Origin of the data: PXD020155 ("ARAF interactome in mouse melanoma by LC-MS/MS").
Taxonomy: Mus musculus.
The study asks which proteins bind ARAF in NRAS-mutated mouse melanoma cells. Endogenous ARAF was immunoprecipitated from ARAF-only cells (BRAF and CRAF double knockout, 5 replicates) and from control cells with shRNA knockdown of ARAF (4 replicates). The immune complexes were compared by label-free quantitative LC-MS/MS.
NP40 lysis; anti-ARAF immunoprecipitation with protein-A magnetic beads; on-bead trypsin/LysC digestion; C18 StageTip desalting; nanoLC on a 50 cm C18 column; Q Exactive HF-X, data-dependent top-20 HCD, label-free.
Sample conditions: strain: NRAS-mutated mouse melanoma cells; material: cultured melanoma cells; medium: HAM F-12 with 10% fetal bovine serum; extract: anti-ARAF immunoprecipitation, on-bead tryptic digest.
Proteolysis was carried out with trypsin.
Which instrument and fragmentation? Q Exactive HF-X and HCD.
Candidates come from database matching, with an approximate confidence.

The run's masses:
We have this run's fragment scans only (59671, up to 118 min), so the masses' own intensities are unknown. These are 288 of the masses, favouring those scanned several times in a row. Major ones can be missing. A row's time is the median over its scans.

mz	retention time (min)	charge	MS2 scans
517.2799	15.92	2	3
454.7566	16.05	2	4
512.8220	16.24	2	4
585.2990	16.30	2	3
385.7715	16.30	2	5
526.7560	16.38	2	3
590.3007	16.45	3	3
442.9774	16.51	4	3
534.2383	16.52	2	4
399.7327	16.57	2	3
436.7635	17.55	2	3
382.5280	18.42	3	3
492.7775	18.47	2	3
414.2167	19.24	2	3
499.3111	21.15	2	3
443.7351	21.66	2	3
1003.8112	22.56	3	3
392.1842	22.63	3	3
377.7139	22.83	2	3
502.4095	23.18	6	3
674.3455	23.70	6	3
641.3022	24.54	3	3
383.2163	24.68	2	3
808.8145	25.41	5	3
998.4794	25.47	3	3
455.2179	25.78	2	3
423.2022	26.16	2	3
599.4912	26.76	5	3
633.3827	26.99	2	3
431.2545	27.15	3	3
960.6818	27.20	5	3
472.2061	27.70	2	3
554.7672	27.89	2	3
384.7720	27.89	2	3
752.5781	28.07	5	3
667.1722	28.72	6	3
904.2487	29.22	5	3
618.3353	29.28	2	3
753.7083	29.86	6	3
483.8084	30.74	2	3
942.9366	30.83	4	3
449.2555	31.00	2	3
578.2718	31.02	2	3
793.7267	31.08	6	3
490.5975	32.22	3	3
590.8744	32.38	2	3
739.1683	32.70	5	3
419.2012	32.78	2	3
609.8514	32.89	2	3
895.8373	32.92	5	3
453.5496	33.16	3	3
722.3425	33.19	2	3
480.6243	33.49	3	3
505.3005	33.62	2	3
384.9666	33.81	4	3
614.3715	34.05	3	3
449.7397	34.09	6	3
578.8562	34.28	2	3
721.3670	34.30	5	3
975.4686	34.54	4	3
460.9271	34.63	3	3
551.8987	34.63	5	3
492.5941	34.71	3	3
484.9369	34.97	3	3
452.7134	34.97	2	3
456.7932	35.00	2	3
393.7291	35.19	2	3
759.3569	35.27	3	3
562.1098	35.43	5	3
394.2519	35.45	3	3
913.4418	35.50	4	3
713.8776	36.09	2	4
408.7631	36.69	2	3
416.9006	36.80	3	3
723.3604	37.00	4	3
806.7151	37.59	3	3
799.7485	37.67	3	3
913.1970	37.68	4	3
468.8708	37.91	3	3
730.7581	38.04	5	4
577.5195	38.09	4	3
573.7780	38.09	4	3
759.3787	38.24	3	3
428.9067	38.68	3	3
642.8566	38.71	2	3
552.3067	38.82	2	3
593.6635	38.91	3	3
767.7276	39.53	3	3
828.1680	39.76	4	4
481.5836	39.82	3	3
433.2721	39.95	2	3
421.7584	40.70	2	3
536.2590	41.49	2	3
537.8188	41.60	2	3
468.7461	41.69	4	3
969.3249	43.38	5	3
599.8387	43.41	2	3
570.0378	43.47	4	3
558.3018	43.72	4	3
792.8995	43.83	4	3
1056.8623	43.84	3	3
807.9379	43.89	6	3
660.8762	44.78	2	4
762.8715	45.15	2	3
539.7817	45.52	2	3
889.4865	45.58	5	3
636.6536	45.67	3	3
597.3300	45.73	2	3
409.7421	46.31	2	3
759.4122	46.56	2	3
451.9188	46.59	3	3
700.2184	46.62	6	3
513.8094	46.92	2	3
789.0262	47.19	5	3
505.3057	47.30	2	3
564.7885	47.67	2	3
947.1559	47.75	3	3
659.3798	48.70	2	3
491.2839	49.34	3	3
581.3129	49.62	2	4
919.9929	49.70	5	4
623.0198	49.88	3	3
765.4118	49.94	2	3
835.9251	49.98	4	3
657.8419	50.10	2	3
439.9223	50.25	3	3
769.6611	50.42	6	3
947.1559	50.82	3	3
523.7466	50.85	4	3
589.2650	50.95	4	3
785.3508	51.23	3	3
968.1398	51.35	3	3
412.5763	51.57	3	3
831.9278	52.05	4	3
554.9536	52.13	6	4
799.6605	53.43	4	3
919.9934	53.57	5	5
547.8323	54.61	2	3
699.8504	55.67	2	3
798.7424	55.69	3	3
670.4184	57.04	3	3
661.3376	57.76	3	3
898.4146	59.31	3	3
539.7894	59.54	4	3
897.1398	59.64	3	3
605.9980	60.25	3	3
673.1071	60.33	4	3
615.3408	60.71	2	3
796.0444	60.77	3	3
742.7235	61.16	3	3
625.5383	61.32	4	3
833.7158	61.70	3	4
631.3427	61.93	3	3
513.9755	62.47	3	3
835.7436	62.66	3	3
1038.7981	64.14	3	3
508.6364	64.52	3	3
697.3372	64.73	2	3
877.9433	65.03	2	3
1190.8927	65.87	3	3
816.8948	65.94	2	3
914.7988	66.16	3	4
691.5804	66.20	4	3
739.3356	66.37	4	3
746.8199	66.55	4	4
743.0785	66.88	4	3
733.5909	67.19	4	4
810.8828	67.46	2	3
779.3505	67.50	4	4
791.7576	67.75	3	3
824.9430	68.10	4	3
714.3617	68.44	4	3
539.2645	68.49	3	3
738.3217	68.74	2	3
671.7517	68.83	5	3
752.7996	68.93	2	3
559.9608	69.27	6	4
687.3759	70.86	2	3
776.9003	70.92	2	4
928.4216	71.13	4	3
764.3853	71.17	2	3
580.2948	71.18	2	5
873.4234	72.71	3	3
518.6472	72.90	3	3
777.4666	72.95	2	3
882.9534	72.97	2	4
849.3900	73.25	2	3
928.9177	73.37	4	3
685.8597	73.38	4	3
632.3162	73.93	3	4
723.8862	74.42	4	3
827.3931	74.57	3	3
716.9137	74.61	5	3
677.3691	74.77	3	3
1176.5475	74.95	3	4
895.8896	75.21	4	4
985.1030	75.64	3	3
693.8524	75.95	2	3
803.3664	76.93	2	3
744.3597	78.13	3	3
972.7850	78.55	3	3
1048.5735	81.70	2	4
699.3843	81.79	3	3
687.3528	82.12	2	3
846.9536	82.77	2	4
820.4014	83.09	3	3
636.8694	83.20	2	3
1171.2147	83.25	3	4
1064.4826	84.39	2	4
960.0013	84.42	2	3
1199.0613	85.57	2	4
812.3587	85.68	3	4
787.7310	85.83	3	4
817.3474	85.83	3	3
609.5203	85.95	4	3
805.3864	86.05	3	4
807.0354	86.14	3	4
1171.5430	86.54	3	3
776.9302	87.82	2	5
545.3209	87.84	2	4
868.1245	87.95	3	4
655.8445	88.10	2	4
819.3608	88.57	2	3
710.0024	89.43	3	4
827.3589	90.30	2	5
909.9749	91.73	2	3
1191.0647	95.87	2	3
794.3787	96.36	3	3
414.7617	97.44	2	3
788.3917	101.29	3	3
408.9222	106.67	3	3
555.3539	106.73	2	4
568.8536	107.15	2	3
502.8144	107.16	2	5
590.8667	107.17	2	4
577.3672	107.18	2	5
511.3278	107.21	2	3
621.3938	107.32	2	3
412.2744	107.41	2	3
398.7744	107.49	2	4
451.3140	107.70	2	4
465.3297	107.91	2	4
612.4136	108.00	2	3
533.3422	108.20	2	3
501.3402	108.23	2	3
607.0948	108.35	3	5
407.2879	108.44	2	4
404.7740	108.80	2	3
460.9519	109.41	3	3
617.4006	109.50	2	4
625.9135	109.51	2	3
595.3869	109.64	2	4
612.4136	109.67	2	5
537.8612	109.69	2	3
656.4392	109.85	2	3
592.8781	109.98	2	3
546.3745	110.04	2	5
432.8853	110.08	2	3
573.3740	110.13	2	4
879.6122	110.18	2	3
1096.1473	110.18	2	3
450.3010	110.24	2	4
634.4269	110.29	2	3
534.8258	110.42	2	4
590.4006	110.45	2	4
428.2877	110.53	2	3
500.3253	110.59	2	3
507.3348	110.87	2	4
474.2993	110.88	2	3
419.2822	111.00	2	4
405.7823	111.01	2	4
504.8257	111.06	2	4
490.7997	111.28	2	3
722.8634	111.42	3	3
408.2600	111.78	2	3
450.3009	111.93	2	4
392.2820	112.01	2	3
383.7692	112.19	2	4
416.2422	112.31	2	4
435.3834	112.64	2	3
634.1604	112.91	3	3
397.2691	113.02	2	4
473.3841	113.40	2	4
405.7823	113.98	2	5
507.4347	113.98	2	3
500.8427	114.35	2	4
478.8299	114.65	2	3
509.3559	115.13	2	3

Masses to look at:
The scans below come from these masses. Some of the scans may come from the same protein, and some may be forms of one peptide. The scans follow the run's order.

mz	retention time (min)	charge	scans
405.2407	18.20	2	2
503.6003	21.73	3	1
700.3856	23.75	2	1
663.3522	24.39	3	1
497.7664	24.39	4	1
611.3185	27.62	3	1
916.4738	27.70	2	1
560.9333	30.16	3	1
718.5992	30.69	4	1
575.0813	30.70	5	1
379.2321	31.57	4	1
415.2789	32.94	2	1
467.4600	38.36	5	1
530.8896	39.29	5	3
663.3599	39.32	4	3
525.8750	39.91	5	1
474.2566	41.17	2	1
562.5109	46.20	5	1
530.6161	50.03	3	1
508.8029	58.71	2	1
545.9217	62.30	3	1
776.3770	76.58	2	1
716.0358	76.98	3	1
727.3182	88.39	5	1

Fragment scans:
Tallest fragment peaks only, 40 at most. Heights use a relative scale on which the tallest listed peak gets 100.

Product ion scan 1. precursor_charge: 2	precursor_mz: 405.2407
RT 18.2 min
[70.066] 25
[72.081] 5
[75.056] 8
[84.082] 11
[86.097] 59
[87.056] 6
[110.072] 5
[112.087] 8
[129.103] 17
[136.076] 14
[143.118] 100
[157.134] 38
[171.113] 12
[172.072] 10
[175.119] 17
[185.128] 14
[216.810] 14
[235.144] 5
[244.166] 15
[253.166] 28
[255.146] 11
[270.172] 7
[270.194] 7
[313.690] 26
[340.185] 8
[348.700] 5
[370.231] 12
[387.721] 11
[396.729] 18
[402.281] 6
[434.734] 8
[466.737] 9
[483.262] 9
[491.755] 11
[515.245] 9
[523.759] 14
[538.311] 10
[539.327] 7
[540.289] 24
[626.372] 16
First choice: LRGPGGPR (almost certain, 99%)
From: Ras GTPase-activating protein-binding protein 1 (G3bp1, P97855)
Annotation:
[70.066] 25 "imm P"
[72.081] 5 "unknown"
[75.056] 8 "unknown"
[84.082] 11 "unknown"
[86.097] 59 "imm L/I"
[87.056] 6 "unknown"
[110.072] 5 "unknown"
[112.087] 8 "imm R-NH3"
[129.103] 17 "unknown"
[136.076] 14 "unknown"
[143.118] 100 "unknown"
[157.134] 38 "unknown"
[171.113] 12 "unknown"
[172.072] 10 "unknown"
[175.119] 17 "y1"
[185.128] 14 "unknown"
[216.810] 14 "unknown"
[235.144] 5 "unknown"
[244.166] 15 "unknown"
[253.166] 28 "b2-NH3"
[255.146] 11 "y2-NH3"
[270.172] 7 "unknown"
[270.194] 7 "b2"
[313.690] 26 "unknown"
[340.185] 8 "y7-NH3^2"
[348.700] 5 "y7^2"
[370.231] 12 "unknown"
[387.721] 11 "unknown"
[396.729] 18 "parent-NH3^2"
[402.281] 6 "unknown"
[434.734] 8 "unknown"
[466.737] 9 "unknown"
[483.262] 9 "y5"
[491.755] 11 "unknown"
[515.245] 9 "unknown"
[523.759] 14 "unknown"
[538.311] 10 "b6"
[539.327] 7 "unknown"
[540.289] 24 "y6"
[626.372] 16 "unknown"

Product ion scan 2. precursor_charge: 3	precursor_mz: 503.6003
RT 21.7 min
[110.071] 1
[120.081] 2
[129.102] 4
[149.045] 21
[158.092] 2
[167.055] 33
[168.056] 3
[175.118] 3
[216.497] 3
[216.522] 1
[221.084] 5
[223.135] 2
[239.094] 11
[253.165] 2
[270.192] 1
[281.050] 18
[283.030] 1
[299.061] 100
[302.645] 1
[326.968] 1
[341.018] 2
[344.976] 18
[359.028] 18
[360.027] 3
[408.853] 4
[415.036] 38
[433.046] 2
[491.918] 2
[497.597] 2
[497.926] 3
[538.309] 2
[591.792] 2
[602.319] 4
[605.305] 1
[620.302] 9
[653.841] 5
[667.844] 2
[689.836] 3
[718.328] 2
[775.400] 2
Compared with scan 1, the neutral mass is about 699.31 Da heavier. Shared peaks include scan 1's b2, b6 and y1.
First choice: LRGPGGPRGGPSGGMR (highly likely, 90%)
From: Ras GTPase-activating protein-binding protein 1 (G3bp1, P97855)
Annotation:
[110.071] 1 "unknown"
[120.081] 2 "unknown"
[129.102] 4 "unknown"
[149.045] 21 "unknown"
[158.092] 2 "y1-NH3"
[167.055] 33 "unknown"
[168.056] 3 "unknown"
[175.118] 3 "y1"
[216.497] 3 "unknown"
[216.522] 1 "unknown"
[221.084] 5 "unknown"
[223.135] 2 "unknown"
[239.094] 11 "unknown"
[253.165] 2 "b2-NH3"
[270.192] 1 "b2"
[281.050] 18 "unknown"
[283.030] 1 "unknown"
[299.061] 100 "unknown"
[302.645] 1 "y6^2"
[326.968] 1 "unknown"
[341.018] 2 "unknown"
[344.976] 18 "unknown"
[359.028] 18 "unknown"
[360.027] 3 "unknown"
[408.853] 4 "unknown"
[415.036] 38 "unknown"
[433.046] 2 "unknown"
[491.918] 2 "unknown"
[497.597] 2 "parent-H2O^3"
[497.926] 3 "parent-NH3^3"
[538.309] 2 "b6"
[591.792] 2 "y13^2"
[602.319] 4 "b14^2"
[605.305] 1 "unknown"
[620.302] 9 "y14^2"
[653.841] 5 "unknown"
[667.844] 2 "b15^2"
[689.836] 3 "y15-NH3^2"
[718.328] 2 "y8"
[775.400] 2 "unknown"

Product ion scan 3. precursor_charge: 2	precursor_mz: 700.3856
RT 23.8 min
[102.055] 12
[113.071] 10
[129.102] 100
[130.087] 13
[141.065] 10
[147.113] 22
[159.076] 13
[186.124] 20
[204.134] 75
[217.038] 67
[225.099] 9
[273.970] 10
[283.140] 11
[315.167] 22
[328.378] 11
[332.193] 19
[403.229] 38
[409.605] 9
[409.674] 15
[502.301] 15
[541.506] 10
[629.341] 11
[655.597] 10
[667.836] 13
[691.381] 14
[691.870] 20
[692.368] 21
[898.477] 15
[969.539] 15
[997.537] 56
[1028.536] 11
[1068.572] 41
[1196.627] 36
First choice: AASAAQRELVAQGK (highly likely, 90%)
From: Talin-1 (Tln1, P26039)
Annotation:
[102.055] 12 "imm E"
[113.071] 10 "unknown"
[129.102] 100 "y1-H2O"
[130.087] 13 "y1-NH3"
[141.065] 10 "int. AS-H2O"
[147.113] 22 "y1"
[159.076] 13 "int. AS"
[186.124] 20 "y2-H2O"
[204.134] 75 "y2"
[217.038] 67 "unknown"
[225.099] 9 "unknown"
[273.970] 10 "unknown"
[283.140] 11 "b4-H2O"
[315.167] 22 "y3-NH3"
[328.378] 11 "unknown"
[332.193] 19 "y3"
[403.229] 38 "y4"
[409.605] 9 "unknown"
[409.674] 15 "unknown"
[502.301] 15 "y5"
[541.506] 10 "unknown"
[629.341] 11 "y12^2"
[655.597] 10 "unknown"
[667.836] 13 "unknown"
[691.381] 14 "parent-H2O^2"
[691.870] 20 "parent-NH3^2"
[692.368] 21 "parent-NH3^2 13C"
[898.477] 15 "b9"
[969.539] 15 "a10"
[997.537] 56 "b10"
[1028.536] 11 "unknown"
[1068.572] 41 "b11"
[1196.627] 36 "b12"

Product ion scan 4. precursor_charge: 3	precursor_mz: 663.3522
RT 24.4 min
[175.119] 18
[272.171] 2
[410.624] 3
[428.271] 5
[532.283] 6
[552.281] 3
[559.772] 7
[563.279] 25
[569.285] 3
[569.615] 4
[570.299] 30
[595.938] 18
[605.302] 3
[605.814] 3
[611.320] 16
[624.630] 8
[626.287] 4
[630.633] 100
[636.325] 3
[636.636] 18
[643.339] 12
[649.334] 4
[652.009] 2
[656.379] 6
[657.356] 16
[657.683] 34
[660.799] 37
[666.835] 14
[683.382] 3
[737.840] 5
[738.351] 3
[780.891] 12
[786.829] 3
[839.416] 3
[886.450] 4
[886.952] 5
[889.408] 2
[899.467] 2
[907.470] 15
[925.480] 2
First choice: GPRPIREAGEPGDVEPRR (about even, 60%)
From: Ras GTPase-activating protein-binding protein 1 (G3bp1, P97855), if the peptide is right
Annotation:
[175.119] 18 "y1"
[272.171] 2 "unknown"
[410.624] 3 "unknown"
[428.271] 5 "y3"
[532.283] 6 "b10^2"
[552.281] 3 "unknown"
[559.772] 7 "unknown"
[563.279] 25 "unknown"
[569.285] 3 "unknown"
[569.615] 4 "unknown"
[570.299] 30 "unknown"
[595.938] 18 "unknown"
[605.302] 3 "unknown"
[605.814] 3 "unknown"
[611.320] 16 "unknown"
[624.630] 8 "unknown"
[626.287] 4 "unknown"
[630.633] 100 "unknown"
[636.325] 3 "unknown"
[636.636] 18 "unknown"
[643.339] 12 "unknown"
[649.334] 4 "unknown"
[652.009] 2 "unknown"
[656.379] 6 "y5"
[657.356] 16 "parent-H2O^3"
[657.683] 34 "parent-NH3^3"
[660.799] 37 "unknown"
[666.835] 14 "b13^2"
[683.382] 3 "unknown"
[737.840] 5 "unknown"
[738.351] 3 "unknown"
[780.891] 12 "b15^2"
[786.829] 3 "unknown"
[839.416] 3 "unknown"
[886.450] 4 "unknown"
[886.952] 5 "unknown"
[889.408] 2 "unknown"
[899.467] 2 "unknown"
[907.470] 15 "b17^2"
[925.480] 2 "y8"

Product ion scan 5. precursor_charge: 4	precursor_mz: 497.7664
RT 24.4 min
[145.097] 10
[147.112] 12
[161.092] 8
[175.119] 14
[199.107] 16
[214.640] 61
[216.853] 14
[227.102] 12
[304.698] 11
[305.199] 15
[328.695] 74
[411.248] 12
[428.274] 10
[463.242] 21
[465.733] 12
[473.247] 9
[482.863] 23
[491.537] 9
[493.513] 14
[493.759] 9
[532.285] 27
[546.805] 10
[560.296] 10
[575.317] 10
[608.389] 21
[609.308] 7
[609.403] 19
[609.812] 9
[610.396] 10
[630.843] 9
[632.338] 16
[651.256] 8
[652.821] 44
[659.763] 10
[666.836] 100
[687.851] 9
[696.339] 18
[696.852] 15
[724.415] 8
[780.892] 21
First choice: GPRPIREAGEPGDVEPRR (about even, 60%)
From: Ras GTPase-activating protein-binding protein 1 (G3bp1, P97855), if the peptide is right
Annotation:
[145.097] 10 "unknown"
[147.112] 12 "unknown"
[161.092] 8 "unknown"
[175.119] 14 "y1"
[199.107] 16 "int. EP-CO"
[214.640] 61 "y3^2"
[216.853] 14 "unknown"
[227.102] 12 "int. EP"
[304.698] 11 "unknown"
[305.199] 15 "unknown"
[328.695] 74 "y5^2"
[411.248] 12 "y3-NH3"
[428.274] 10 "y3"
[463.242] 21 "y8^2"
[465.733] 12 "unknown"
[473.247] 9 "unknown"
[482.863] 23 "unknown"
[491.537] 9 "unknown"
[493.513] 14 "parent-NH3^4"
[493.759] 9 "parent-NH3^4 13C"
[532.285] 27 "b10^2"
[546.805] 10 "unknown"
[560.296] 10 "unknown"
[575.317] 10 "unknown"
[608.389] 21 "unknown"
[609.308] 7 "unknown"
[609.403] 19 "unknown"
[609.812] 9 "unknown"
[610.396] 10 "unknown"
[630.843] 9 "unknown"
[632.338] 16 "unknown"
[651.256] 8 "unknown"
[652.821] 44 "unknown"
[659.763] 10 "unknown"
[666.836] 100 "b13^2"
[687.851] 9 "unknown"
[696.339] 18 "unknown"
[696.852] 15 "unknown"
[724.415] 8 "unknown"
[780.892] 21 "b15^2"

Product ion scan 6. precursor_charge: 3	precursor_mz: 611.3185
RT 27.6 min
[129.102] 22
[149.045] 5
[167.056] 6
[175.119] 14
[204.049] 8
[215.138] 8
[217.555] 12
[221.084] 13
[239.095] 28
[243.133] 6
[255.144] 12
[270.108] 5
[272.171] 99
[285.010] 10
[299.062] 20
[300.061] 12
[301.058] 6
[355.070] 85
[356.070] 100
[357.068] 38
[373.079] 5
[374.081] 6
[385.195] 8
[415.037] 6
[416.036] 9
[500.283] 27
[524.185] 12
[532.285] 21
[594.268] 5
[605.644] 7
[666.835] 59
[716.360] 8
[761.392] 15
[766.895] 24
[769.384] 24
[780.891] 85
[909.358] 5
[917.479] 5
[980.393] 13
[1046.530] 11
First choice: GPRPIREAGEPGDVEPR (highly likely, 90%)
From: Ras GTPase-activating protein-binding protein 1 (G3bp1, P97855)
Annotation:
[129.102] 22 "unknown"
[149.045] 5 "unknown"
[167.056] 6 "unknown"
[175.119] 14 "y1"
[204.049] 8 "unknown"
[215.138] 8 "unknown"
[217.555] 12 "unknown"
[221.084] 13 "unknown"
[239.095] 28 "unknown"
[243.133] 6 "unknown"
[255.144] 12 "y2-NH3"
[270.108] 5 "int. PGD"
[272.171] 99 "y2"
[285.010] 10 "unknown"
[299.062] 20 "unknown"
[300.061] 12 "unknown"
[301.058] 6 "unknown"
[355.070] 85 "unknown"
[356.070] 100 "unknown"
[357.068] 38 "unknown"
[373.079] 5 "unknown"
[374.081] 6 "unknown"
[385.195] 8 "y7^2"
[415.037] 6 "unknown"
[416.036] 9 "unknown"
[500.283] 27 "y4"
[524.185] 12 "unknown"
[532.285] 21 "b10^2"
[594.268] 5 "unknown"
[605.644] 7 "parent-NH3^3"
[666.835] 59 "b13^2"
[716.360] 8 "unknown"
[761.392] 15 "y14^2"
[766.895] 24 "unknown"
[769.384] 24 "y7"
[780.891] 85 "b15^2"
[909.358] 5 "unknown"
[917.479] 5 "unknown"
[980.393] 13 "unknown"
[1046.530] 11 "b10-NH3"

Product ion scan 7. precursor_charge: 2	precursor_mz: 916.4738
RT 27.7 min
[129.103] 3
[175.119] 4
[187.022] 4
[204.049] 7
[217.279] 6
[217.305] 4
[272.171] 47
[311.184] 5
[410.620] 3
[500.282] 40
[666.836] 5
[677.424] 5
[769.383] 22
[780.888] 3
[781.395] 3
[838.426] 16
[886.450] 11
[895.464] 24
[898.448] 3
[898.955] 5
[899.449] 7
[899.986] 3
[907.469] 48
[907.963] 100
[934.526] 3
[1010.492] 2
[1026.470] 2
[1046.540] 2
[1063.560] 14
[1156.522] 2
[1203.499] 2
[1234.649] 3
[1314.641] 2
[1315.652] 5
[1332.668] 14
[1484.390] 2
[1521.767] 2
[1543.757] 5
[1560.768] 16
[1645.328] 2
The same neutral mass as scan 6, at another charge and at about the same time. Recurring here: that scan's b13^2, b15^2, y1, y2, y4 and y7.
First choice: GPRPIREAGEPGDVEPR (almost certain, 99%)
From: Ras GTPase-activating protein-binding protein 1 (G3bp1, P97855)
Annotation:
[129.103] 3 "unknown"
[175.119] 4 "y1"
[187.022] 4 "unknown"
[204.049] 7 "unknown"
[217.279] 6 "unknown"
[217.305] 4 "unknown"
[272.171] 47 "y2"
[311.184] 5 "b3"
[410.620] 3 "unknown"
[500.282] 40 "y4"
[666.836] 5 "b13^2"
[677.424] 5 "b6"
[769.383] 22 "y7"
[780.888] 3 "b15^2"
[781.395] 3 "b15^2 13C"
[838.426] 16 "unknown"
[886.450] 11 "unknown"
[895.464] 24 "unknown"
[898.448] 3 "unknown"
[898.955] 5 "unknown"
[899.449] 7 "unknown"
[899.986] 3 "unknown"
[907.469] 48 "parent-H2O^2"
[907.963] 100 "parent-NH3^2"
[934.526] 3 "b9"
[1010.492] 2 "unknown"
[1026.470] 2 "y10"
[1046.540] 2 "b10-NH3"
[1063.560] 14 "b10"
[1156.522] 2 "unknown"
[1203.499] 2 "unknown"
[1234.649] 3 "unknown"
[1314.641] 2 "b13-H2O"
[1315.652] 5 "b13-NH3"
[1332.668] 14 "b13"
[1484.390] 2 "unknown"
[1521.767] 2 "y14"
[1543.757] 5 "b15-NH3"
[1560.768] 16 "b15"
[1645.328] 2 "unknown"

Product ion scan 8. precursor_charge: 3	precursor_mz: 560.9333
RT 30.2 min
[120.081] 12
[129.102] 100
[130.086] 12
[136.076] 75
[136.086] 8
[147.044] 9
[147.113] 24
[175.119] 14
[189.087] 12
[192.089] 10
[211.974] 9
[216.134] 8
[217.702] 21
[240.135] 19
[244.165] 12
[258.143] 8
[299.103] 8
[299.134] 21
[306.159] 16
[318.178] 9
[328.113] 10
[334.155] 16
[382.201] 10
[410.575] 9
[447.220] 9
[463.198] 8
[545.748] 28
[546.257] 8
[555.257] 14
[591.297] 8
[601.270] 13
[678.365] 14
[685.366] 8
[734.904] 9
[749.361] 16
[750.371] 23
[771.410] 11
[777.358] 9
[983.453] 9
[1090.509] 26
First choice: KFWEPDDSTKDGQK (highly likely, 90%)
From: Pumilio homolog 2 (Pum2, Q80U58)
Annotation:
[120.081] 12 "imm F"
[129.102] 100 "y1-H2O"
[130.086] 12 "y1-NH3"
[136.076] 75 "unknown"
[136.086] 8 "unknown"
[147.044] 9 "unknown"
[147.113] 24 "y1"
[175.119] 14 "unknown"
[189.087] 12 "unknown"
[192.089] 10 "unknown"
[211.974] 9 "unknown"
[216.134] 8 "unknown"
[217.702] 21 "unknown"
[240.135] 19 "unknown"
[244.165] 12 "unknown"
[258.143] 8 "y2-NH3"
[299.103] 8 "unknown"
[299.134] 21 "unknown"
[306.159] 16 "unknown"
[318.178] 9 "unknown"
[328.113] 10 "int. PDD"
[334.155] 16 "unknown"
[382.201] 10 "y7^2"
[410.575] 9 "unknown"
[447.220] 9 "y4"
[463.198] 8 "int. FWE"
[545.748] 28 "y10^2"
[546.257] 8 "unknown"
[555.257] 14 "parent-NH3^3"
[591.297] 8 "b4"
[601.270] 13 "y11-H2O^2"
[678.365] 14 "unknown"
[685.366] 8 "unknown"
[734.904] 9 "unknown"
[749.361] 16 "unknown"
[750.371] 23 "unknown"
[771.410] 11 "unknown"
[777.358] 9 "unknown"
[983.453] 9 "unknown"
[1090.509] 26 "y10"

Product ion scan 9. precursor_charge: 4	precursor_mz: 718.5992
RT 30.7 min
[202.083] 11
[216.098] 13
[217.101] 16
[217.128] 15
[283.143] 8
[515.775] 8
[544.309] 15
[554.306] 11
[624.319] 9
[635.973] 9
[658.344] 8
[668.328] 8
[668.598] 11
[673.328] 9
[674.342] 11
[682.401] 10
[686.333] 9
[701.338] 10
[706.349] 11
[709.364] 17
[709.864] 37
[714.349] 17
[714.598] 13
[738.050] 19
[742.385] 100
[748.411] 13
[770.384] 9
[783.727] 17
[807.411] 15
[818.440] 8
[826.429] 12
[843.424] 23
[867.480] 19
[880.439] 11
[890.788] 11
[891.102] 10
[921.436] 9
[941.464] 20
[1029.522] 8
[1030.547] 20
First choice: NSSYAHGGLDSNGKPADAVYGQKEIHR (highly likely, 90%)
From: Ras GTPase-activating protein-binding protein 1 (G3bp1, P97855)
Annotation:
[202.083] 11 "b2"
[216.098] 13 "unknown"
[217.101] 16 "unknown"
[217.128] 15 "unknown"
[283.143] 8 "unknown"
[515.775] 8 "y8^2"
[544.309] 15 "unknown"
[554.306] 11 "y4"
[624.319] 9 "unknown"
[635.973] 9 "unknown"
[658.344] 8 "y11^2"
[668.328] 8 "y25^4"
[668.598] 11 "unknown"
[673.328] 9 "unknown"
[674.342] 11 "unknown"
[682.401] 10 "y5"
[686.333] 9 "unknown"
[701.338] 10 "unknown"
[706.349] 11 "unknown"
[709.364] 17 "unknown"
[709.864] 37 "unknown"
[714.349] 17 "parent-NH3^4"
[714.598] 13 "parent-NH3^4 13C"
[738.050] 19 "y21^3"
[742.385] 100 "y13^2"
[748.411] 13 "unknown"
[770.384] 9 "unknown"
[783.727] 17 "y22^3"
[807.411] 15 "y23^3"
[818.440] 8 "unknown"
[826.429] 12 "y15-NH3^2"
[843.424] 23 "unknown"
[867.480] 19 "y7"
[880.439] 11 "unknown"
[890.788] 11 "y25^3"
[891.102] 10 "unknown"
[921.436] 9 "b19^2"
[941.464] 20 "unknown"
[1029.522] 8 "unknown"
[1030.547] 20 "y8"

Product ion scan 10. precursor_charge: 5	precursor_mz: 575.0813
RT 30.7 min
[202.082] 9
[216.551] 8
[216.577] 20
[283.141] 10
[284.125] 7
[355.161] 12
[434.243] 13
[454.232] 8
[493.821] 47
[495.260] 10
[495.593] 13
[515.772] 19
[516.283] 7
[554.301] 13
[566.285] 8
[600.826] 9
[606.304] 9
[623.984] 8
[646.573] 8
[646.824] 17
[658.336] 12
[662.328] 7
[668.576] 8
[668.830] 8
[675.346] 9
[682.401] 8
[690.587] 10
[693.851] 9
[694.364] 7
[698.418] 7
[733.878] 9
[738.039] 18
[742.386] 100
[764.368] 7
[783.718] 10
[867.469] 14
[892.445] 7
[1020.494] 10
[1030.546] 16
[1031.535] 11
Same neutral mass as scan 9, at another charge and at about the same time. The peaks in common include that scan's y5, y7, y8, y8^2, y11^2, y13^2, y21^3 and y22^3.
First choice: NSSYAHGGLDSNGKPADAVYGQKEIHR (almost certain, 99%)
From: Ras GTPase-activating protein-binding protein 1 (G3bp1, P97855)
Annotation:
[202.082] 9 "b2"
[216.551] 8 "unknown"
[216.577] 20 "unknown"
[283.141] 10 "unknown"
[284.125] 7 "int. PAD"
[355.161] 12 "int. PADA"
[434.243] 13 "y7^2"
[454.232] 8 "unknown"
[493.821] 47 "unknown"
[495.260] 10 "y13^3"
[495.593] 13 "y13^3 13C"
[515.772] 19 "y8^2"
[516.283] 7 "unknown"
[554.301] 13 "y4"
[566.285] 8 "unknown"
[600.826] 9 "y10^2"
[606.304] 9 "unknown"
[623.984] 8 "y17^3"
[646.573] 8 "unknown"
[646.824] 17 "unknown"
[658.336] 12 "y11^2"
[662.328] 7 "y18^3"
[668.576] 8 "unknown"
[668.830] 8 "unknown"
[675.346] 9 "unknown"
[682.401] 8 "y5"
[690.587] 10 "unknown"
[693.851] 9 "y12^2"
[694.364] 7 "unknown"
[698.418] 7 "unknown"
[733.878] 9 "y13-NH3^2"
[738.039] 18 "y21^3"
[742.386] 100 "y13^2"
[764.368] 7 "unknown"
[783.718] 10 "y22^3"
[867.469] 14 "y7"
[892.445] 7 "unknown"
[1020.494] 10 "unknown"
[1030.546] 16 "y8"
[1031.535] 11 "unknown"

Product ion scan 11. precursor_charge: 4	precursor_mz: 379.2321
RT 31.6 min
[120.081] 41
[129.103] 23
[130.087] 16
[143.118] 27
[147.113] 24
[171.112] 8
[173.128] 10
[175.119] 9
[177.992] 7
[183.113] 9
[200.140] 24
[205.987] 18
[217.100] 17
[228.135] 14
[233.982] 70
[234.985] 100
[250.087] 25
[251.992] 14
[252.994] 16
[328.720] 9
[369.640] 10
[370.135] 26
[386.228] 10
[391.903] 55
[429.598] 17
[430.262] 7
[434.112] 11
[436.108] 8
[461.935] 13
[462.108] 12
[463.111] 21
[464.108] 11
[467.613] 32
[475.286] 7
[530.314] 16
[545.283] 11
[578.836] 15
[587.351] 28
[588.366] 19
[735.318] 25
First choice: INIPPQRGPRPIR (highly likely, 90%)
From: Ras GTPase-activating protein-binding protein 1 (G3bp1, P97855)
Annotation:
[120.081] 41 "unknown"
[129.103] 23 "unknown"
[130.087] 16 "unknown"
[143.118] 27 "unknown"
[147.113] 24 "unknown"
[171.112] 8 "unknown"
[173.128] 10 "unknown"
[175.119] 9 "y1"
[177.992] 7 "unknown"
[183.113] 9 "unknown"
[200.140] 24 "a2"
[205.987] 18 "unknown"
[217.100] 17 "unknown"
[228.135] 14 "b2"
[233.982] 70 "unknown"
[234.985] 100 "unknown"
[250.087] 25 "unknown"
[251.992] 14 "unknown"
[252.994] 16 "unknown"
[328.720] 9 "unknown"
[369.640] 10 "unknown"
[370.135] 26 "unknown"
[386.228] 10 "unknown"
[391.903] 55 "y10^3"
[429.598] 17 "y11^3"
[430.262] 7 "unknown"
[434.112] 11 "unknown"
[436.108] 8 "unknown"
[461.935] 13 "unknown"
[462.108] 12 "unknown"
[463.111] 21 "unknown"
[464.108] 11 "unknown"
[467.613] 32 "y12^3"
[475.286] 7 "unknown"
[530.314] 16 "y9-NH3^2"
[545.283] 11 "unknown"
[578.836] 15 "y10-NH3^2"
[587.351] 28 "y10^2"
[588.366] 19 "unknown"
[735.318] 25 "unknown"

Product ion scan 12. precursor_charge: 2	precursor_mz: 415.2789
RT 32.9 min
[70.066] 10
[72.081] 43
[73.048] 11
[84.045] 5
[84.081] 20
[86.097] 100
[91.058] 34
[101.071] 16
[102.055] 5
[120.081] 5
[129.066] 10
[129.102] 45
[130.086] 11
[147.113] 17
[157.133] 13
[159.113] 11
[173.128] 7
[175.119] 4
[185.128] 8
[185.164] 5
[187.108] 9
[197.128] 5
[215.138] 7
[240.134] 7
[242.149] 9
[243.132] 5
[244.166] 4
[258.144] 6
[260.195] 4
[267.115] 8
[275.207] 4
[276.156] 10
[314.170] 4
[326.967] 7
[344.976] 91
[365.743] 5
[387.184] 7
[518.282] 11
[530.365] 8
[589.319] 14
First choice: KEIAKLK (more likely than not, 75%)
From: Selenocysteine insertion sequence-binding protein 2-like (Secisbp2l, Q6A098) (or a close relative), if the peptide is right
Annotation:
[70.066] 10 "unknown"
[72.081] 43 "unknown"
[73.048] 11 "unknown"
[84.045] 5 "imm E-H2O"
[84.081] 20 "imm K-NH3"
[86.097] 100 "imm L/I"
[91.058] 34 "unknown"
[101.071] 16 "unknown"
[102.055] 5 "imm E"
[120.081] 5 "unknown"
[129.066] 10 "unknown"
[129.102] 45 "y1-H2O"
[130.086] 11 "y1-NH3"
[147.113] 17 "y1"
[157.133] 13 "unknown"
[159.113] 11 "unknown"
[173.128] 7 "unknown"
[175.119] 4 "unknown"
[185.128] 8 "unknown"
[185.164] 5 "unknown"
[187.108] 9 "unknown"
[197.128] 5 "unknown"
[215.138] 7 "unknown"
[240.134] 7 "b2-H2O"
[242.149] 9 "unknown"
[243.132] 5 "unknown"
[244.166] 4 "unknown"
[258.144] 6 "b2"
[260.195] 4 "y2"
[267.115] 8 "unknown"
[275.207] 4 "unknown"
[276.156] 10 "unknown"
[314.170] 4 "int. EIA"
[326.967] 7 "unknown"
[344.976] 91 "unknown"
[365.743] 5 "unknown"
[387.184] 7 "unknown"
[518.282] 11 "unknown"
[530.365] 8 "unknown"
[589.319] 14 "unknown"

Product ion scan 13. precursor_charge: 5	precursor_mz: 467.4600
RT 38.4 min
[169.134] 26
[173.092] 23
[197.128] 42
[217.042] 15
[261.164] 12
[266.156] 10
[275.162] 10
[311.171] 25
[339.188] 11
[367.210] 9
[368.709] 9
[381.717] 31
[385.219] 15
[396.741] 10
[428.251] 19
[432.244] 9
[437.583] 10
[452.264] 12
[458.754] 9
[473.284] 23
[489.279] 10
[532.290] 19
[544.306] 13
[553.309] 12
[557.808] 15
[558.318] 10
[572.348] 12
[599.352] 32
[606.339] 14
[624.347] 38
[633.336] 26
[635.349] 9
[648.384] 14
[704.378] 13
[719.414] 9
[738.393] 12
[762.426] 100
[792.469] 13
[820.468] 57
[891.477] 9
First choice: QITNTRPLAHPVVTTATFHTK (about even, 60%)
From: Selenocysteine insertion sequence-binding protein 2-like (Secisbp2l, Q6A098), if the peptide is right
Annotation:
[169.134] 26 "unknown"
[173.092] 23 "unknown"
[197.128] 42 "unknown"
[217.042] 15 "unknown"
[261.164] 12 "unknown"
[266.156] 10 "unknown"
[275.162] 10 "unknown"
[311.171] 25 "unknown"
[339.188] 11 "unknown"
[367.210] 9 "y3-H2O"
[368.709] 9 "unknown"
[381.717] 31 "unknown"
[385.219] 15 "y3"
[396.741] 10 "unknown"
[428.251] 19 "unknown"
[432.244] 9 "unknown"
[437.583] 10 "unknown"
[452.264] 12 "unknown"
[458.754] 9 "unknown"
[473.284] 23 "unknown"
[489.279] 10 "b9-H2O^2"
[532.290] 19 "y4"
[544.306] 13 "unknown"
[553.309] 12 "unknown"
[557.808] 15 "b10-H2O^2"
[558.318] 10 "unknown"
[572.348] 12 "unknown"
[599.352] 32 "unknown"
[606.339] 14 "b11-H2O^2"
[624.347] 38 "unknown"
[633.336] 26 "y5"
[635.349] 9 "unknown"
[648.384] 14 "unknown"
[704.378] 13 "y6"
[719.414] 9 "unknown"
[738.393] 12 "unknown"
[762.426] 100 "unknown"
[792.469] 13 "unknown"
[820.468] 57 "unknown"
[891.477] 9 "unknown"

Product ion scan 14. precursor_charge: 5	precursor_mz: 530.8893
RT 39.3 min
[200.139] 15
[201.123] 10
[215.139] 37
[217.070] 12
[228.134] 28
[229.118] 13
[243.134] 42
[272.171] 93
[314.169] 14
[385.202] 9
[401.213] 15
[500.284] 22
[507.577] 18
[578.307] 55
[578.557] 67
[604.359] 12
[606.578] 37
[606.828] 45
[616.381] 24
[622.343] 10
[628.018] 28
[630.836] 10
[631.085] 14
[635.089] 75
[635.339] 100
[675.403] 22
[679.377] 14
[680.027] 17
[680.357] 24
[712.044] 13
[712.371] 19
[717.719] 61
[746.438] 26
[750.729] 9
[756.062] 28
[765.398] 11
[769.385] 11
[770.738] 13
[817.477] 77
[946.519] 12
Relative to scan 6, the neutral mass is about 818.48 Da heavier. The peaks in common include scan 6's y2, y4 and y7.
First choice: INIPPQRGPRPIREAGEPGDVEPR (highly likely, 90%)
From: Ras GTPase-activating protein-binding protein 1 (G3bp1, P97855)
Annotation:
[200.139] 15 "a2"
[201.123] 10 "unknown"
[215.139] 37 "unknown"
[217.070] 12 "unknown"
[228.134] 28 "b2"
[229.118] 13 "unknown"
[243.134] 42 "unknown"
[272.171] 93 "y2"
[314.169] 14 "unknown"
[385.202] 9 "unknown"
[401.213] 15 "y3"
[500.284] 22 "y4"
[507.577] 18 "unknown"
[578.307] 55 "unknown"
[578.557] 67 "unknown"
[604.359] 12 "unknown"
[606.578] 37 "unknown"
[606.828] 45 "unknown"
[616.381] 24 "unknown"
[622.343] 10 "unknown"
[628.018] 28 "b17^3"
[630.836] 10 "unknown"
[631.085] 14 "unknown"
[635.089] 75 "unknown"
[635.339] 100 "unknown"
[675.403] 22 "unknown"
[679.377] 14 "b19^3"
[680.027] 17 "unknown"
[680.357] 24 "unknown"
[712.044] 13 "unknown"
[712.371] 19 "unknown"
[717.719] 61 "b20^3"
[746.438] 26 "unknown"
[750.729] 9 "unknown"
[756.062] 28 "unknown"
[765.398] 11 "unknown"
[769.385] 11 "y7"
[770.738] 13 "y21^3"
[817.477] 77 "unknown"
[946.519] 12 "unknown"
Likely also present: LEAAATALATK [z=2] - b2 243.134, b3 314.169, y7 675.403, y8 746.438, y9 817.477, y10 946.519

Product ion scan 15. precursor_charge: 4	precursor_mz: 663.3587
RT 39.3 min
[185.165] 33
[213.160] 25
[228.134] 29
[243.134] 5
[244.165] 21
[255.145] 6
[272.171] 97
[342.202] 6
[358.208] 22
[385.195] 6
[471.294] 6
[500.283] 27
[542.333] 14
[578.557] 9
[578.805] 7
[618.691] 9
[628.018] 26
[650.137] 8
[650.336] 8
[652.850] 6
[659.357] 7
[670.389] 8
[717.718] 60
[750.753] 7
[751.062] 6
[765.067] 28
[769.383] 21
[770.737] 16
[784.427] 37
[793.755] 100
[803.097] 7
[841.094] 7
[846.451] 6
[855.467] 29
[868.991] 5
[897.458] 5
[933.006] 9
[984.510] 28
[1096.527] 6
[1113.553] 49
The same neutral mass as scan 14, in a different charge state and at about the same time. Shared peaks include that scan's b2, b17^3, b20^3, y2, y4, y7 and y21^3.
First choice: INIPPQRGPRPIREAGEPGDVEPR (highly likely, 90%)
From: Ras GTPase-activating protein-binding protein 1 (G3bp1, P97855)
Annotation:
[185.165] 33 "unknown"
[213.160] 25 "unknown"
[228.134] 29 "b2"
[243.134] 5 "unknown"
[244.165] 21 "unknown"
[255.145] 6 "y2-NH3"
[272.171] 97 "y2"
[342.202] 6 "unknown"
[358.208] 22 "unknown"
[385.195] 6 "y7^2"
[471.294] 6 "unknown"
[500.283] 27 "y4"
[542.333] 14 "unknown"
[578.557] 9 "unknown"
[578.805] 7 "unknown"
[618.691] 9 "unknown"
[628.018] 26 "b17^3"
[650.137] 8 "unknown"
[650.336] 8 "unknown"
[652.850] 6 "unknown"
[659.357] 7 "unknown"
[670.389] 8 "unknown"
[717.718] 60 "b20^3"
[750.753] 7 "unknown"
[751.062] 6 "unknown"
[765.067] 28 "unknown"
[769.383] 21 "y7"
[770.737] 16 "y21^3"
[784.427] 37 "unknown"
[793.755] 100 "b22^3"
[803.097] 7 "unknown"
[841.094] 7 "unknown"
[846.451] 6 "y23^3"
[855.467] 29 "unknown"
[868.991] 5 "unknown"
[897.458] 5 "unknown"
[933.006] 9 "b17-NH3^2"
[984.510] 28 "unknown"
[1096.527] 6 "unknown"
[1113.553] 49 "unknown"

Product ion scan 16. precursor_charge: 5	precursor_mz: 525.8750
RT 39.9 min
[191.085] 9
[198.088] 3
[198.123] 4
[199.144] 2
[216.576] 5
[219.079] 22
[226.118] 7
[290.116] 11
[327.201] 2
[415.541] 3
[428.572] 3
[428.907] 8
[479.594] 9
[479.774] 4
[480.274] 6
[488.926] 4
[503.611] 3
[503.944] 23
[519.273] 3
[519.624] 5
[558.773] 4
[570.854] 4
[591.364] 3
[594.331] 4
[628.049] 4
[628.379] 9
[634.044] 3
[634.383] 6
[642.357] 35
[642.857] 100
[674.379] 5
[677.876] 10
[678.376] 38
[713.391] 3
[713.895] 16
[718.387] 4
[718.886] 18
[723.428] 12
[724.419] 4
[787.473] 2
First choice: RMVRHPDSHQLFIGNLPHEVDK (about even, 60%)
From: Ras GTPase-activating protein-binding protein 1 (G3bp1, P97855), if the peptide is right
Annotation:
[191.085] 9 "unknown"
[198.088] 3 "unknown"
[198.123] 4 "unknown"
[199.144] 2 "unknown"
[216.576] 5 "unknown"
[219.079] 22 "unknown"
[226.118] 7 "unknown"
[290.116] 11 "unknown"
[327.201] 2 "unknown"
[415.541] 3 "b10^3"
[428.572] 3 "unknown"
[428.907] 8 "unknown"
[479.594] 9 "unknown"
[479.774] 4 "unknown"
[480.274] 6 "unknown"
[488.926] 4 "unknown"
[503.611] 3 "unknown"
[503.944] 23 "y13^3"
[519.273] 3 "unknown"
[519.624] 5 "unknown"
[558.773] 4 "b9^2"
[570.854] 4 "unknown"
[591.364] 3 "unknown"
[594.331] 4 "unknown"
[628.049] 4 "unknown"
[628.379] 9 "unknown"
[634.044] 3 "unknown"
[634.383] 6 "unknown"
[642.357] 35 "unknown"
[642.857] 100 "unknown"
[674.379] 5 "unknown"
[677.876] 10 "unknown"
[678.376] 38 "unknown"
[713.391] 3 "unknown"
[713.895] 16 "unknown"
[718.387] 4 "unknown"
[718.886] 18 "unknown"
[723.428] 12 "unknown"
[724.419] 4 "unknown"
[787.473] 2 "unknown"

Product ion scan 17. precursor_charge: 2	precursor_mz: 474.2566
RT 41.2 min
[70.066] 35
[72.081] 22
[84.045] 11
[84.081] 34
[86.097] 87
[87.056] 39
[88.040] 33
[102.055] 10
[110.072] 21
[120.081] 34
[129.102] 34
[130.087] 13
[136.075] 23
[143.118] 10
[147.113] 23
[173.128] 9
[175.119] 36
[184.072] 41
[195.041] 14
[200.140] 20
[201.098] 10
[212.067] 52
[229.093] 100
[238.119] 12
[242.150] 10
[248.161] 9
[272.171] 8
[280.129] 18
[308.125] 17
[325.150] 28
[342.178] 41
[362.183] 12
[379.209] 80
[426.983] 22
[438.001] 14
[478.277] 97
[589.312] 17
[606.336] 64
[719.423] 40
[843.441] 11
First choice: NNLQVGFR (almost certain, 99%)
From: Selenocysteine insertion sequence-binding protein 2-like (Secisbp2l, Q6A098)
Annotation:
[70.066] 35 "unknown"
[72.081] 22 "imm V"
[84.045] 11 "imm Q-NH3"
[84.081] 34 "unknown"
[86.097] 87 "imm L/I"
[87.056] 39 "a1"
[88.040] 33 "unknown"
[102.055] 10 "unknown"
[110.072] 21 "unknown"
[120.081] 34 "imm F"
[129.102] 34 "unknown"
[130.087] 13 "unknown"
[136.075] 23 "unknown"
[143.118] 10 "unknown"
[147.113] 23 "unknown"
[173.128] 9 "unknown"
[175.119] 36 "y1"
[184.072] 41 "unknown"
[195.041] 14 "unknown"
[200.140] 20 "unknown"
[201.098] 10 "a2"
[212.067] 52 "b2-NH3"
[229.093] 100 "b2"
[238.119] 12 "unknown"
[242.150] 10 "int. LQ"
[248.161] 9 "unknown"
[272.171] 8 "unknown"
[280.129] 18 "unknown"
[308.125] 17 "unknown"
[325.150] 28 "b3-NH3"
[342.178] 41 "b3"
[362.183] 12 "y3-NH3"
[379.209] 80 "y3"
[426.983] 22 "unknown"
[438.001] 14 "unknown"
[478.277] 97 "y4"
[589.312] 17 "y5-NH3"
[606.336] 64 "y5"
[719.423] 40 "y6"
[843.441] 11 "unknown"

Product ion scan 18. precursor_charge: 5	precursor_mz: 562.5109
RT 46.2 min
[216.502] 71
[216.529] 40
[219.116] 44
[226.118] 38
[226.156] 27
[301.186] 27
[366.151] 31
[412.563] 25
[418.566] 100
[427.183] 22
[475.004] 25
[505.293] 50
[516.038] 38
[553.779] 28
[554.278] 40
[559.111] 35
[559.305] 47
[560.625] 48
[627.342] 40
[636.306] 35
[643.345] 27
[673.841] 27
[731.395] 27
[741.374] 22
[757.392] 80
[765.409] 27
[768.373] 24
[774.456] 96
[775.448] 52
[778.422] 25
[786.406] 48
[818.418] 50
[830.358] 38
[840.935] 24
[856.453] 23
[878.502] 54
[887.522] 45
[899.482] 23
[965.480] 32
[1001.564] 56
First choice: LLRIYDLNKPEAEPKEISGHTSGIK (highly likely, 90%)
From: Serine-threonine kinase receptor-associated protein (Strap, Q9Z1Z2)
Annotation:
[216.502] 71 "unknown"
[216.529] 40 "unknown"
[219.116] 44 "unknown"
[226.118] 38 "unknown"
[226.156] 27 "unknown"
[301.186] 27 "unknown"
[366.151] 31 "unknown"
[412.563] 25 "unknown"
[418.566] 100 "y12^3"
[427.183] 22 "int. PEAE"
[475.004] 25 "unknown"
[505.293] 50 "y5"
[516.038] 38 "unknown"
[553.779] 28 "unknown"
[554.278] 40 "unknown"
[559.111] 35 "parent-NH3^5"
[559.305] 47 "unknown"
[560.625] 48 "y16^3"
[627.342] 40 "y12^2"
[636.306] 35 "unknown"
[643.345] 27 "unknown"
[673.841] 27 "unknown"
[731.395] 27 "unknown"
[741.374] 22 "unknown"
[757.392] 80 "unknown"
[765.409] 27 "unknown"
[768.373] 24 "unknown"
[774.456] 96 "b6"
[775.448] 52 "unknown"
[778.422] 25 "b13^2"
[786.406] 48 "y8"
[818.418] 50 "unknown"
[830.358] 38 "unknown"
[840.935] 24 "unknown"
[856.453] 23 "unknown"
[878.502] 54 "unknown"
[887.522] 45 "b7"
[899.482] 23 "y9"
[965.480] 32 "unknown"
[1001.564] 56 "b8"

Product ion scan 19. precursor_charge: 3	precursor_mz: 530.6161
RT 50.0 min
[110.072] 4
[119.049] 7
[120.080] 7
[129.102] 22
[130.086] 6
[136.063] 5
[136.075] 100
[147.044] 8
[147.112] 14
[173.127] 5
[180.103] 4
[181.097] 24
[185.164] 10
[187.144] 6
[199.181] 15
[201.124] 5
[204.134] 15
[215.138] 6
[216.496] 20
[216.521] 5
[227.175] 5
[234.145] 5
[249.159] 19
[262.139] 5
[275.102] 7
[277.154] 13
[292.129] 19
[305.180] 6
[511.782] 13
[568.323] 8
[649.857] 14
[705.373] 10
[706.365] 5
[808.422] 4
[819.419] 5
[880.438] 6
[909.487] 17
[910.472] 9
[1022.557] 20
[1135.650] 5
First choice: YQYLLTGRVYEGK (almost certain, 99%)
From: Metalloproteinase inhibitor 3 (Timp3, P39876)
Annotation:
[110.072] 4 "unknown"
[119.049] 7 "unknown"
[120.080] 7 "unknown"
[129.102] 22 "y1-H2O"
[130.086] 6 "y1-NH3"
[136.063] 5 "unknown"
[136.075] 100 "imm Y"
[147.044] 8 "unknown"
[147.112] 14 "y1"
[173.127] 5 "unknown"
[180.103] 4 "unknown"
[181.097] 24 "unknown"
[185.164] 10 "unknown"
[187.144] 6 "int. LT-CO"
[199.181] 15 "int. LL-CO"
[201.124] 5 "unknown"
[204.134] 15 "y2"
[215.138] 6 "int. LT"
[216.496] 20 "unknown"
[216.521] 5 "unknown"
[227.175] 5 "int. LL"
[234.145] 5 "unknown"
[249.159] 19 "int. YL-CO"
[262.139] 5 "unknown"
[275.102] 7 "b2-NH3"
[277.154] 13 "int. YL"
[292.129] 19 "b2"
[305.180] 6 "unknown"
[511.782] 13 "y9^2"
[568.323] 8 "y10^2"
[649.857] 14 "y11^2"
[705.373] 10 "y12-NH3^2"
[706.365] 5 "unknown"
[808.422] 4 "y7"
[819.419] 5 "unknown"
[880.438] 6 "unknown"
[909.487] 17 "y8"
[910.472] 9 "unknown"
[1022.557] 20 "y9"
[1135.650] 5 "y10"

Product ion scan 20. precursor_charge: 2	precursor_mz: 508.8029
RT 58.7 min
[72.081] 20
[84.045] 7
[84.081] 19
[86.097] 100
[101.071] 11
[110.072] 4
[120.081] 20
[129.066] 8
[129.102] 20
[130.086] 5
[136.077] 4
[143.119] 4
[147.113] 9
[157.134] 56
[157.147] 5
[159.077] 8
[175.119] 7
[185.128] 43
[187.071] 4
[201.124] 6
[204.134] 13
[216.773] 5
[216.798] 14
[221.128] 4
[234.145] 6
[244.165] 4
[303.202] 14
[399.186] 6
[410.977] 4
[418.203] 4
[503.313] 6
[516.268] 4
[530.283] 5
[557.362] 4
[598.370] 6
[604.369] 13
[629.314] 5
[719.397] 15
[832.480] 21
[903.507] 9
First choice: LALDTSLVGK (almost certain, 99%)
From: Selenocysteine insertion sequence-binding protein 2-like (Secisbp2l, Q6A098)
Annotation:
[72.081] 20 "imm V"
[84.045] 7 "unknown"
[84.081] 19 "imm K-NH3"
[86.097] 100 "imm L/I"
[101.071] 11 "unknown"
[110.072] 4 "unknown"
[120.081] 20 "unknown"
[129.066] 8 "unknown"
[129.102] 20 "y1-H2O"
[130.086] 5 "y1-NH3"
[136.077] 4 "unknown"
[143.119] 4 "unknown"
[147.113] 9 "y1"
[157.134] 56 "a2"
[157.147] 5 "unknown"
[159.077] 8 "unknown"
[175.119] 7 "unknown"
[185.128] 43 "b2"
[187.071] 4 "unknown"
[201.124] 6 "int. SL"
[204.134] 13 "y2"
[216.773] 5 "unknown"
[216.798] 14 "unknown"
[221.128] 4 "unknown"
[234.145] 6 "unknown"
[244.165] 4 "unknown"
[303.202] 14 "y3"
[399.186] 6 "unknown"
[410.977] 4 "unknown"
[418.203] 4 "unknown"
[503.313] 6 "y5"
[516.268] 4 "unknown"
[530.283] 5 "unknown"
[557.362] 4 "unknown"
[598.370] 6 "unknown"
[604.369] 13 "y6"
[629.314] 5 "unknown"
[719.397] 15 "y7"
[832.480] 21 "y8"
[903.507] 9 "y9"

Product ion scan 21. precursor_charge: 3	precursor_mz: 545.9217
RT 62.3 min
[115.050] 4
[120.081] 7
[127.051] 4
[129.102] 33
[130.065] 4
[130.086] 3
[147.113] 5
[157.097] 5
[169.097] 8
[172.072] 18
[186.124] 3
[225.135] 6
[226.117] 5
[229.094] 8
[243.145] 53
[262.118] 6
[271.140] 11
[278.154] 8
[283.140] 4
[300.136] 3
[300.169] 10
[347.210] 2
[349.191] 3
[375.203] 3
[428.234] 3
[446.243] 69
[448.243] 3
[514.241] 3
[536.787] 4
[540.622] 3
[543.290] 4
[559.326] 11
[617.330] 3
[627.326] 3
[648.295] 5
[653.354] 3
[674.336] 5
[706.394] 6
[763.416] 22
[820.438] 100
First choice: no peptide assigned

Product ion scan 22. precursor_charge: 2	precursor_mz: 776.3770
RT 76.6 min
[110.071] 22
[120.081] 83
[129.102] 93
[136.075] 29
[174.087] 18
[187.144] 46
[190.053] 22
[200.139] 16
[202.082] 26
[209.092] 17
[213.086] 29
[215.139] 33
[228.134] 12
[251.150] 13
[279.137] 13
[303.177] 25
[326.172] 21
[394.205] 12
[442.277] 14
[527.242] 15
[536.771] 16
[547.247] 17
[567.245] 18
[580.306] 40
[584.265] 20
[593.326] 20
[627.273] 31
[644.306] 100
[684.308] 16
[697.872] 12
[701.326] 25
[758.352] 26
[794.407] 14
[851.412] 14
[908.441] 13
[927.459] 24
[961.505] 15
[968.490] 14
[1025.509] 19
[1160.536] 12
First choice: NSPDLGPIGGPPNGM(+15.99)L (almost certain, 99%)
From: Pumilio homolog 2 (Pum2, Q80U58)
Annotation:
[110.071] 22 "unknown"
[120.081] 83 "unknown"
[129.102] 93 "unknown"
[136.075] 29 "unknown"
[174.087] 18 "a2"
[187.144] 46 "unknown"
[190.053] 22 "unknown"
[200.139] 16 "unknown"
[202.082] 26 "b2"
[209.092] 17 "unknown"
[213.086] 29 "unknown"
[215.139] 33 "y2-CH4SO"
[228.134] 12 "int. IGG"
[251.150] 13 "unknown"
[279.137] 13 "y2"
[303.177] 25 "unknown"
[326.172] 21 "int. PDL"
[394.205] 12 "unknown"
[442.277] 14 "unknown"
[527.242] 15 "b5"
[536.771] 16 "unknown"
[547.247] 17 "y5"
[567.245] 18 "b6-NH3"
[580.306] 40 "y6-CH4SO"
[584.265] 20 "b6"
[593.326] 20 "int. PDLGPI"
[627.273] 31 "y6-NH3"
[644.306] 100 "y6"
[684.308] 16 "y7-NH3"
[697.872] 12 "unknown"
[701.326] 25 "y7"
[758.352] 26 "y8"
[794.407] 14 "b8"
[851.412] 14 "b9"
[908.441] 13 "b10"
[927.459] 24 "unknown"
[961.505] 15 "y11-CH4SO"
[968.490] 14 "y10"
[1025.509] 19 "y11"
[1160.536] 12 "unknown"

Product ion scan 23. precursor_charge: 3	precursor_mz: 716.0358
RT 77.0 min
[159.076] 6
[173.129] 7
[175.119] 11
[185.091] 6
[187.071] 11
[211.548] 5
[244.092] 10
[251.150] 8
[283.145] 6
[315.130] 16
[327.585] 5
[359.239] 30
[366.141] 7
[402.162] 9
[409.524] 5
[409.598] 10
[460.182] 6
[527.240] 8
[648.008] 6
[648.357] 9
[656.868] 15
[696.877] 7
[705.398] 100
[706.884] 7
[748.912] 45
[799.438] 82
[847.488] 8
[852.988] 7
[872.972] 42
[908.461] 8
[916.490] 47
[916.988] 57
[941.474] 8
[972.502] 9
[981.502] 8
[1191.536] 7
First choice: ADQSFTSPPPRDFLLDIAR (almost certain, 99%)
From: Transcription initiation factor TFIID subunit 9 (Taf9, Q8VI33) (or a close relative)
Annotation:
[159.076] 6 "a2"
[173.129] 7 "unknown"
[175.119] 11 "y1"
[185.091] 6 "int. SP"
[187.071] 11 "b2"
[211.548] 5 "unknown"
[244.092] 10 "int. DQ"
[251.150] 8 "unknown"
[283.145] 6 "unknown"
[315.130] 16 "b3"
[327.585] 5 "unknown"
[359.239] 30 "y3"
[366.141] 7 "unknown"
[402.162] 9 "b4"
[409.524] 5 "unknown"
[409.598] 10 "unknown"
[460.182] 6 "unknown"
[527.240] 8 "unknown"
[648.008] 6 "unknown"
[648.357] 9 "y11-NH3^2"
[656.868] 15 "y11^2"
[696.877] 7 "y12-NH3^2"
[705.398] 100 "y12^2"
[706.884] 7 "unknown"
[748.912] 45 "y13^2"
[799.438] 82 "y14^2"
[847.488] 8 "unknown"
[852.988] 7 "unknown"
[872.972] 42 "y15^2"
[908.461] 8 "unknown"
[916.490] 47 "y16^2"
[916.988] 57 "y16^2 13C"
[941.474] 8 "unknown"
[972.502] 9 "unknown"
[981.502] 8 "unknown"
[1191.536] 7 "unknown"

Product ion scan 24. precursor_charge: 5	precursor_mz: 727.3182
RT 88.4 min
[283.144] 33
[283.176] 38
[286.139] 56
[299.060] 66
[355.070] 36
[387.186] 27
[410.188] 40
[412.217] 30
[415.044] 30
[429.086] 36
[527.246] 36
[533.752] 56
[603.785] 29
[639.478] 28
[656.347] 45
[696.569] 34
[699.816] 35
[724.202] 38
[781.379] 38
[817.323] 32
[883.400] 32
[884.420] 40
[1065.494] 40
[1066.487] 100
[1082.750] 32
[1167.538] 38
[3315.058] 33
First choice: no peptide assigned

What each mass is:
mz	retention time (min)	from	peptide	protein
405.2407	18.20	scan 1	LRGPGGPR	G3bp1
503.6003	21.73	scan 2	LRGPGGPRGGPSGGMR	G3bp1
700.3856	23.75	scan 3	AASAAQRELVAQGK	Tln1
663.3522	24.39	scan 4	GPRPIREAGEPGDVEPRR (uncertain)	G3bp1, if the peptide is right
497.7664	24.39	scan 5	GPRPIREAGEPGDVEPRR (uncertain)	G3bp1, if the peptide is right
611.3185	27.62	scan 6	GPRPIREAGEPGDVEPR	G3bp1
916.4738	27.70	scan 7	GPRPIREAGEPGDVEPR	G3bp1
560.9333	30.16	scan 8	KFWEPDDSTKDGQK	Pum2
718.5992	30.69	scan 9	NSSYAHGGLDSNGKPADAVYGQKEIHR	G3bp1
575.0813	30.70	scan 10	NSSYAHGGLDSNGKPADAVYGQKEIHR	G3bp1
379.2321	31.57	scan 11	INIPPQRGPRPIR	G3bp1
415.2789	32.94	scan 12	KEIAKLK (uncertain)	Secisbp2l (or a close relative), if the peptide is right
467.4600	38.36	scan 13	QITNTRPLAHPVVTTATFHTK (uncertain)	Secisbp2l, if the peptide is right
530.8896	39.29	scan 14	INIPPQRGPRPIREAGEPGDVEPR	G3bp1
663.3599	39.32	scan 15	INIPPQRGPRPIREAGEPGDVEPR	G3bp1
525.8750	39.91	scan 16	RMVRHPDSHQLFIGNLPHEVDK (uncertain)	G3bp1, if the peptide is right
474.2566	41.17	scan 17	NNLQVGFR	Secisbp2l
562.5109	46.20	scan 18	LLRIYDLNKPEAEPKEISGHTSGIK	Strap
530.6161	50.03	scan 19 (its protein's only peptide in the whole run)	YQYLLTGRVYEGK	Timp3 (rests on one peptide)
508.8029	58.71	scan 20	LALDTSLVGK	Secisbp2l
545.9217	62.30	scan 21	no label	-
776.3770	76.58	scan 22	NSPDLGPIGGPPNGM(+15.99)L	Pum2
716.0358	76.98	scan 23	ADQSFTSPPPRDFLLDIAR	Taf9 (or a close relative)
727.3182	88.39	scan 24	no label	-

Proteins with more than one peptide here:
- Scans 1, 2, 6, 7, 9, 10, 11, 14 and 15: 6 peptides of Ras GTPase-activating protein-binding protein 1 (G3bp1, P97855). These scans cover residues 37-63, 306-329 and 426-441 of its 465 residues. Scans 4, 5 and 16 may belong here too.
- Scans 8 and 22: 2 peptides of Pumilio homolog 2 (Pum2, Q80U58). These scans cover residues 23-36 and 1051-1066 of its 1066 residues.
- Scans 17 and 20: 2 peptides of Selenocysteine insertion sequence-binding protein 2-like (Secisbp2l, Q6A098). These scans cover residues 341-348 and 905-914 of its 1086 residues. Scans 12 and 13 may belong here too.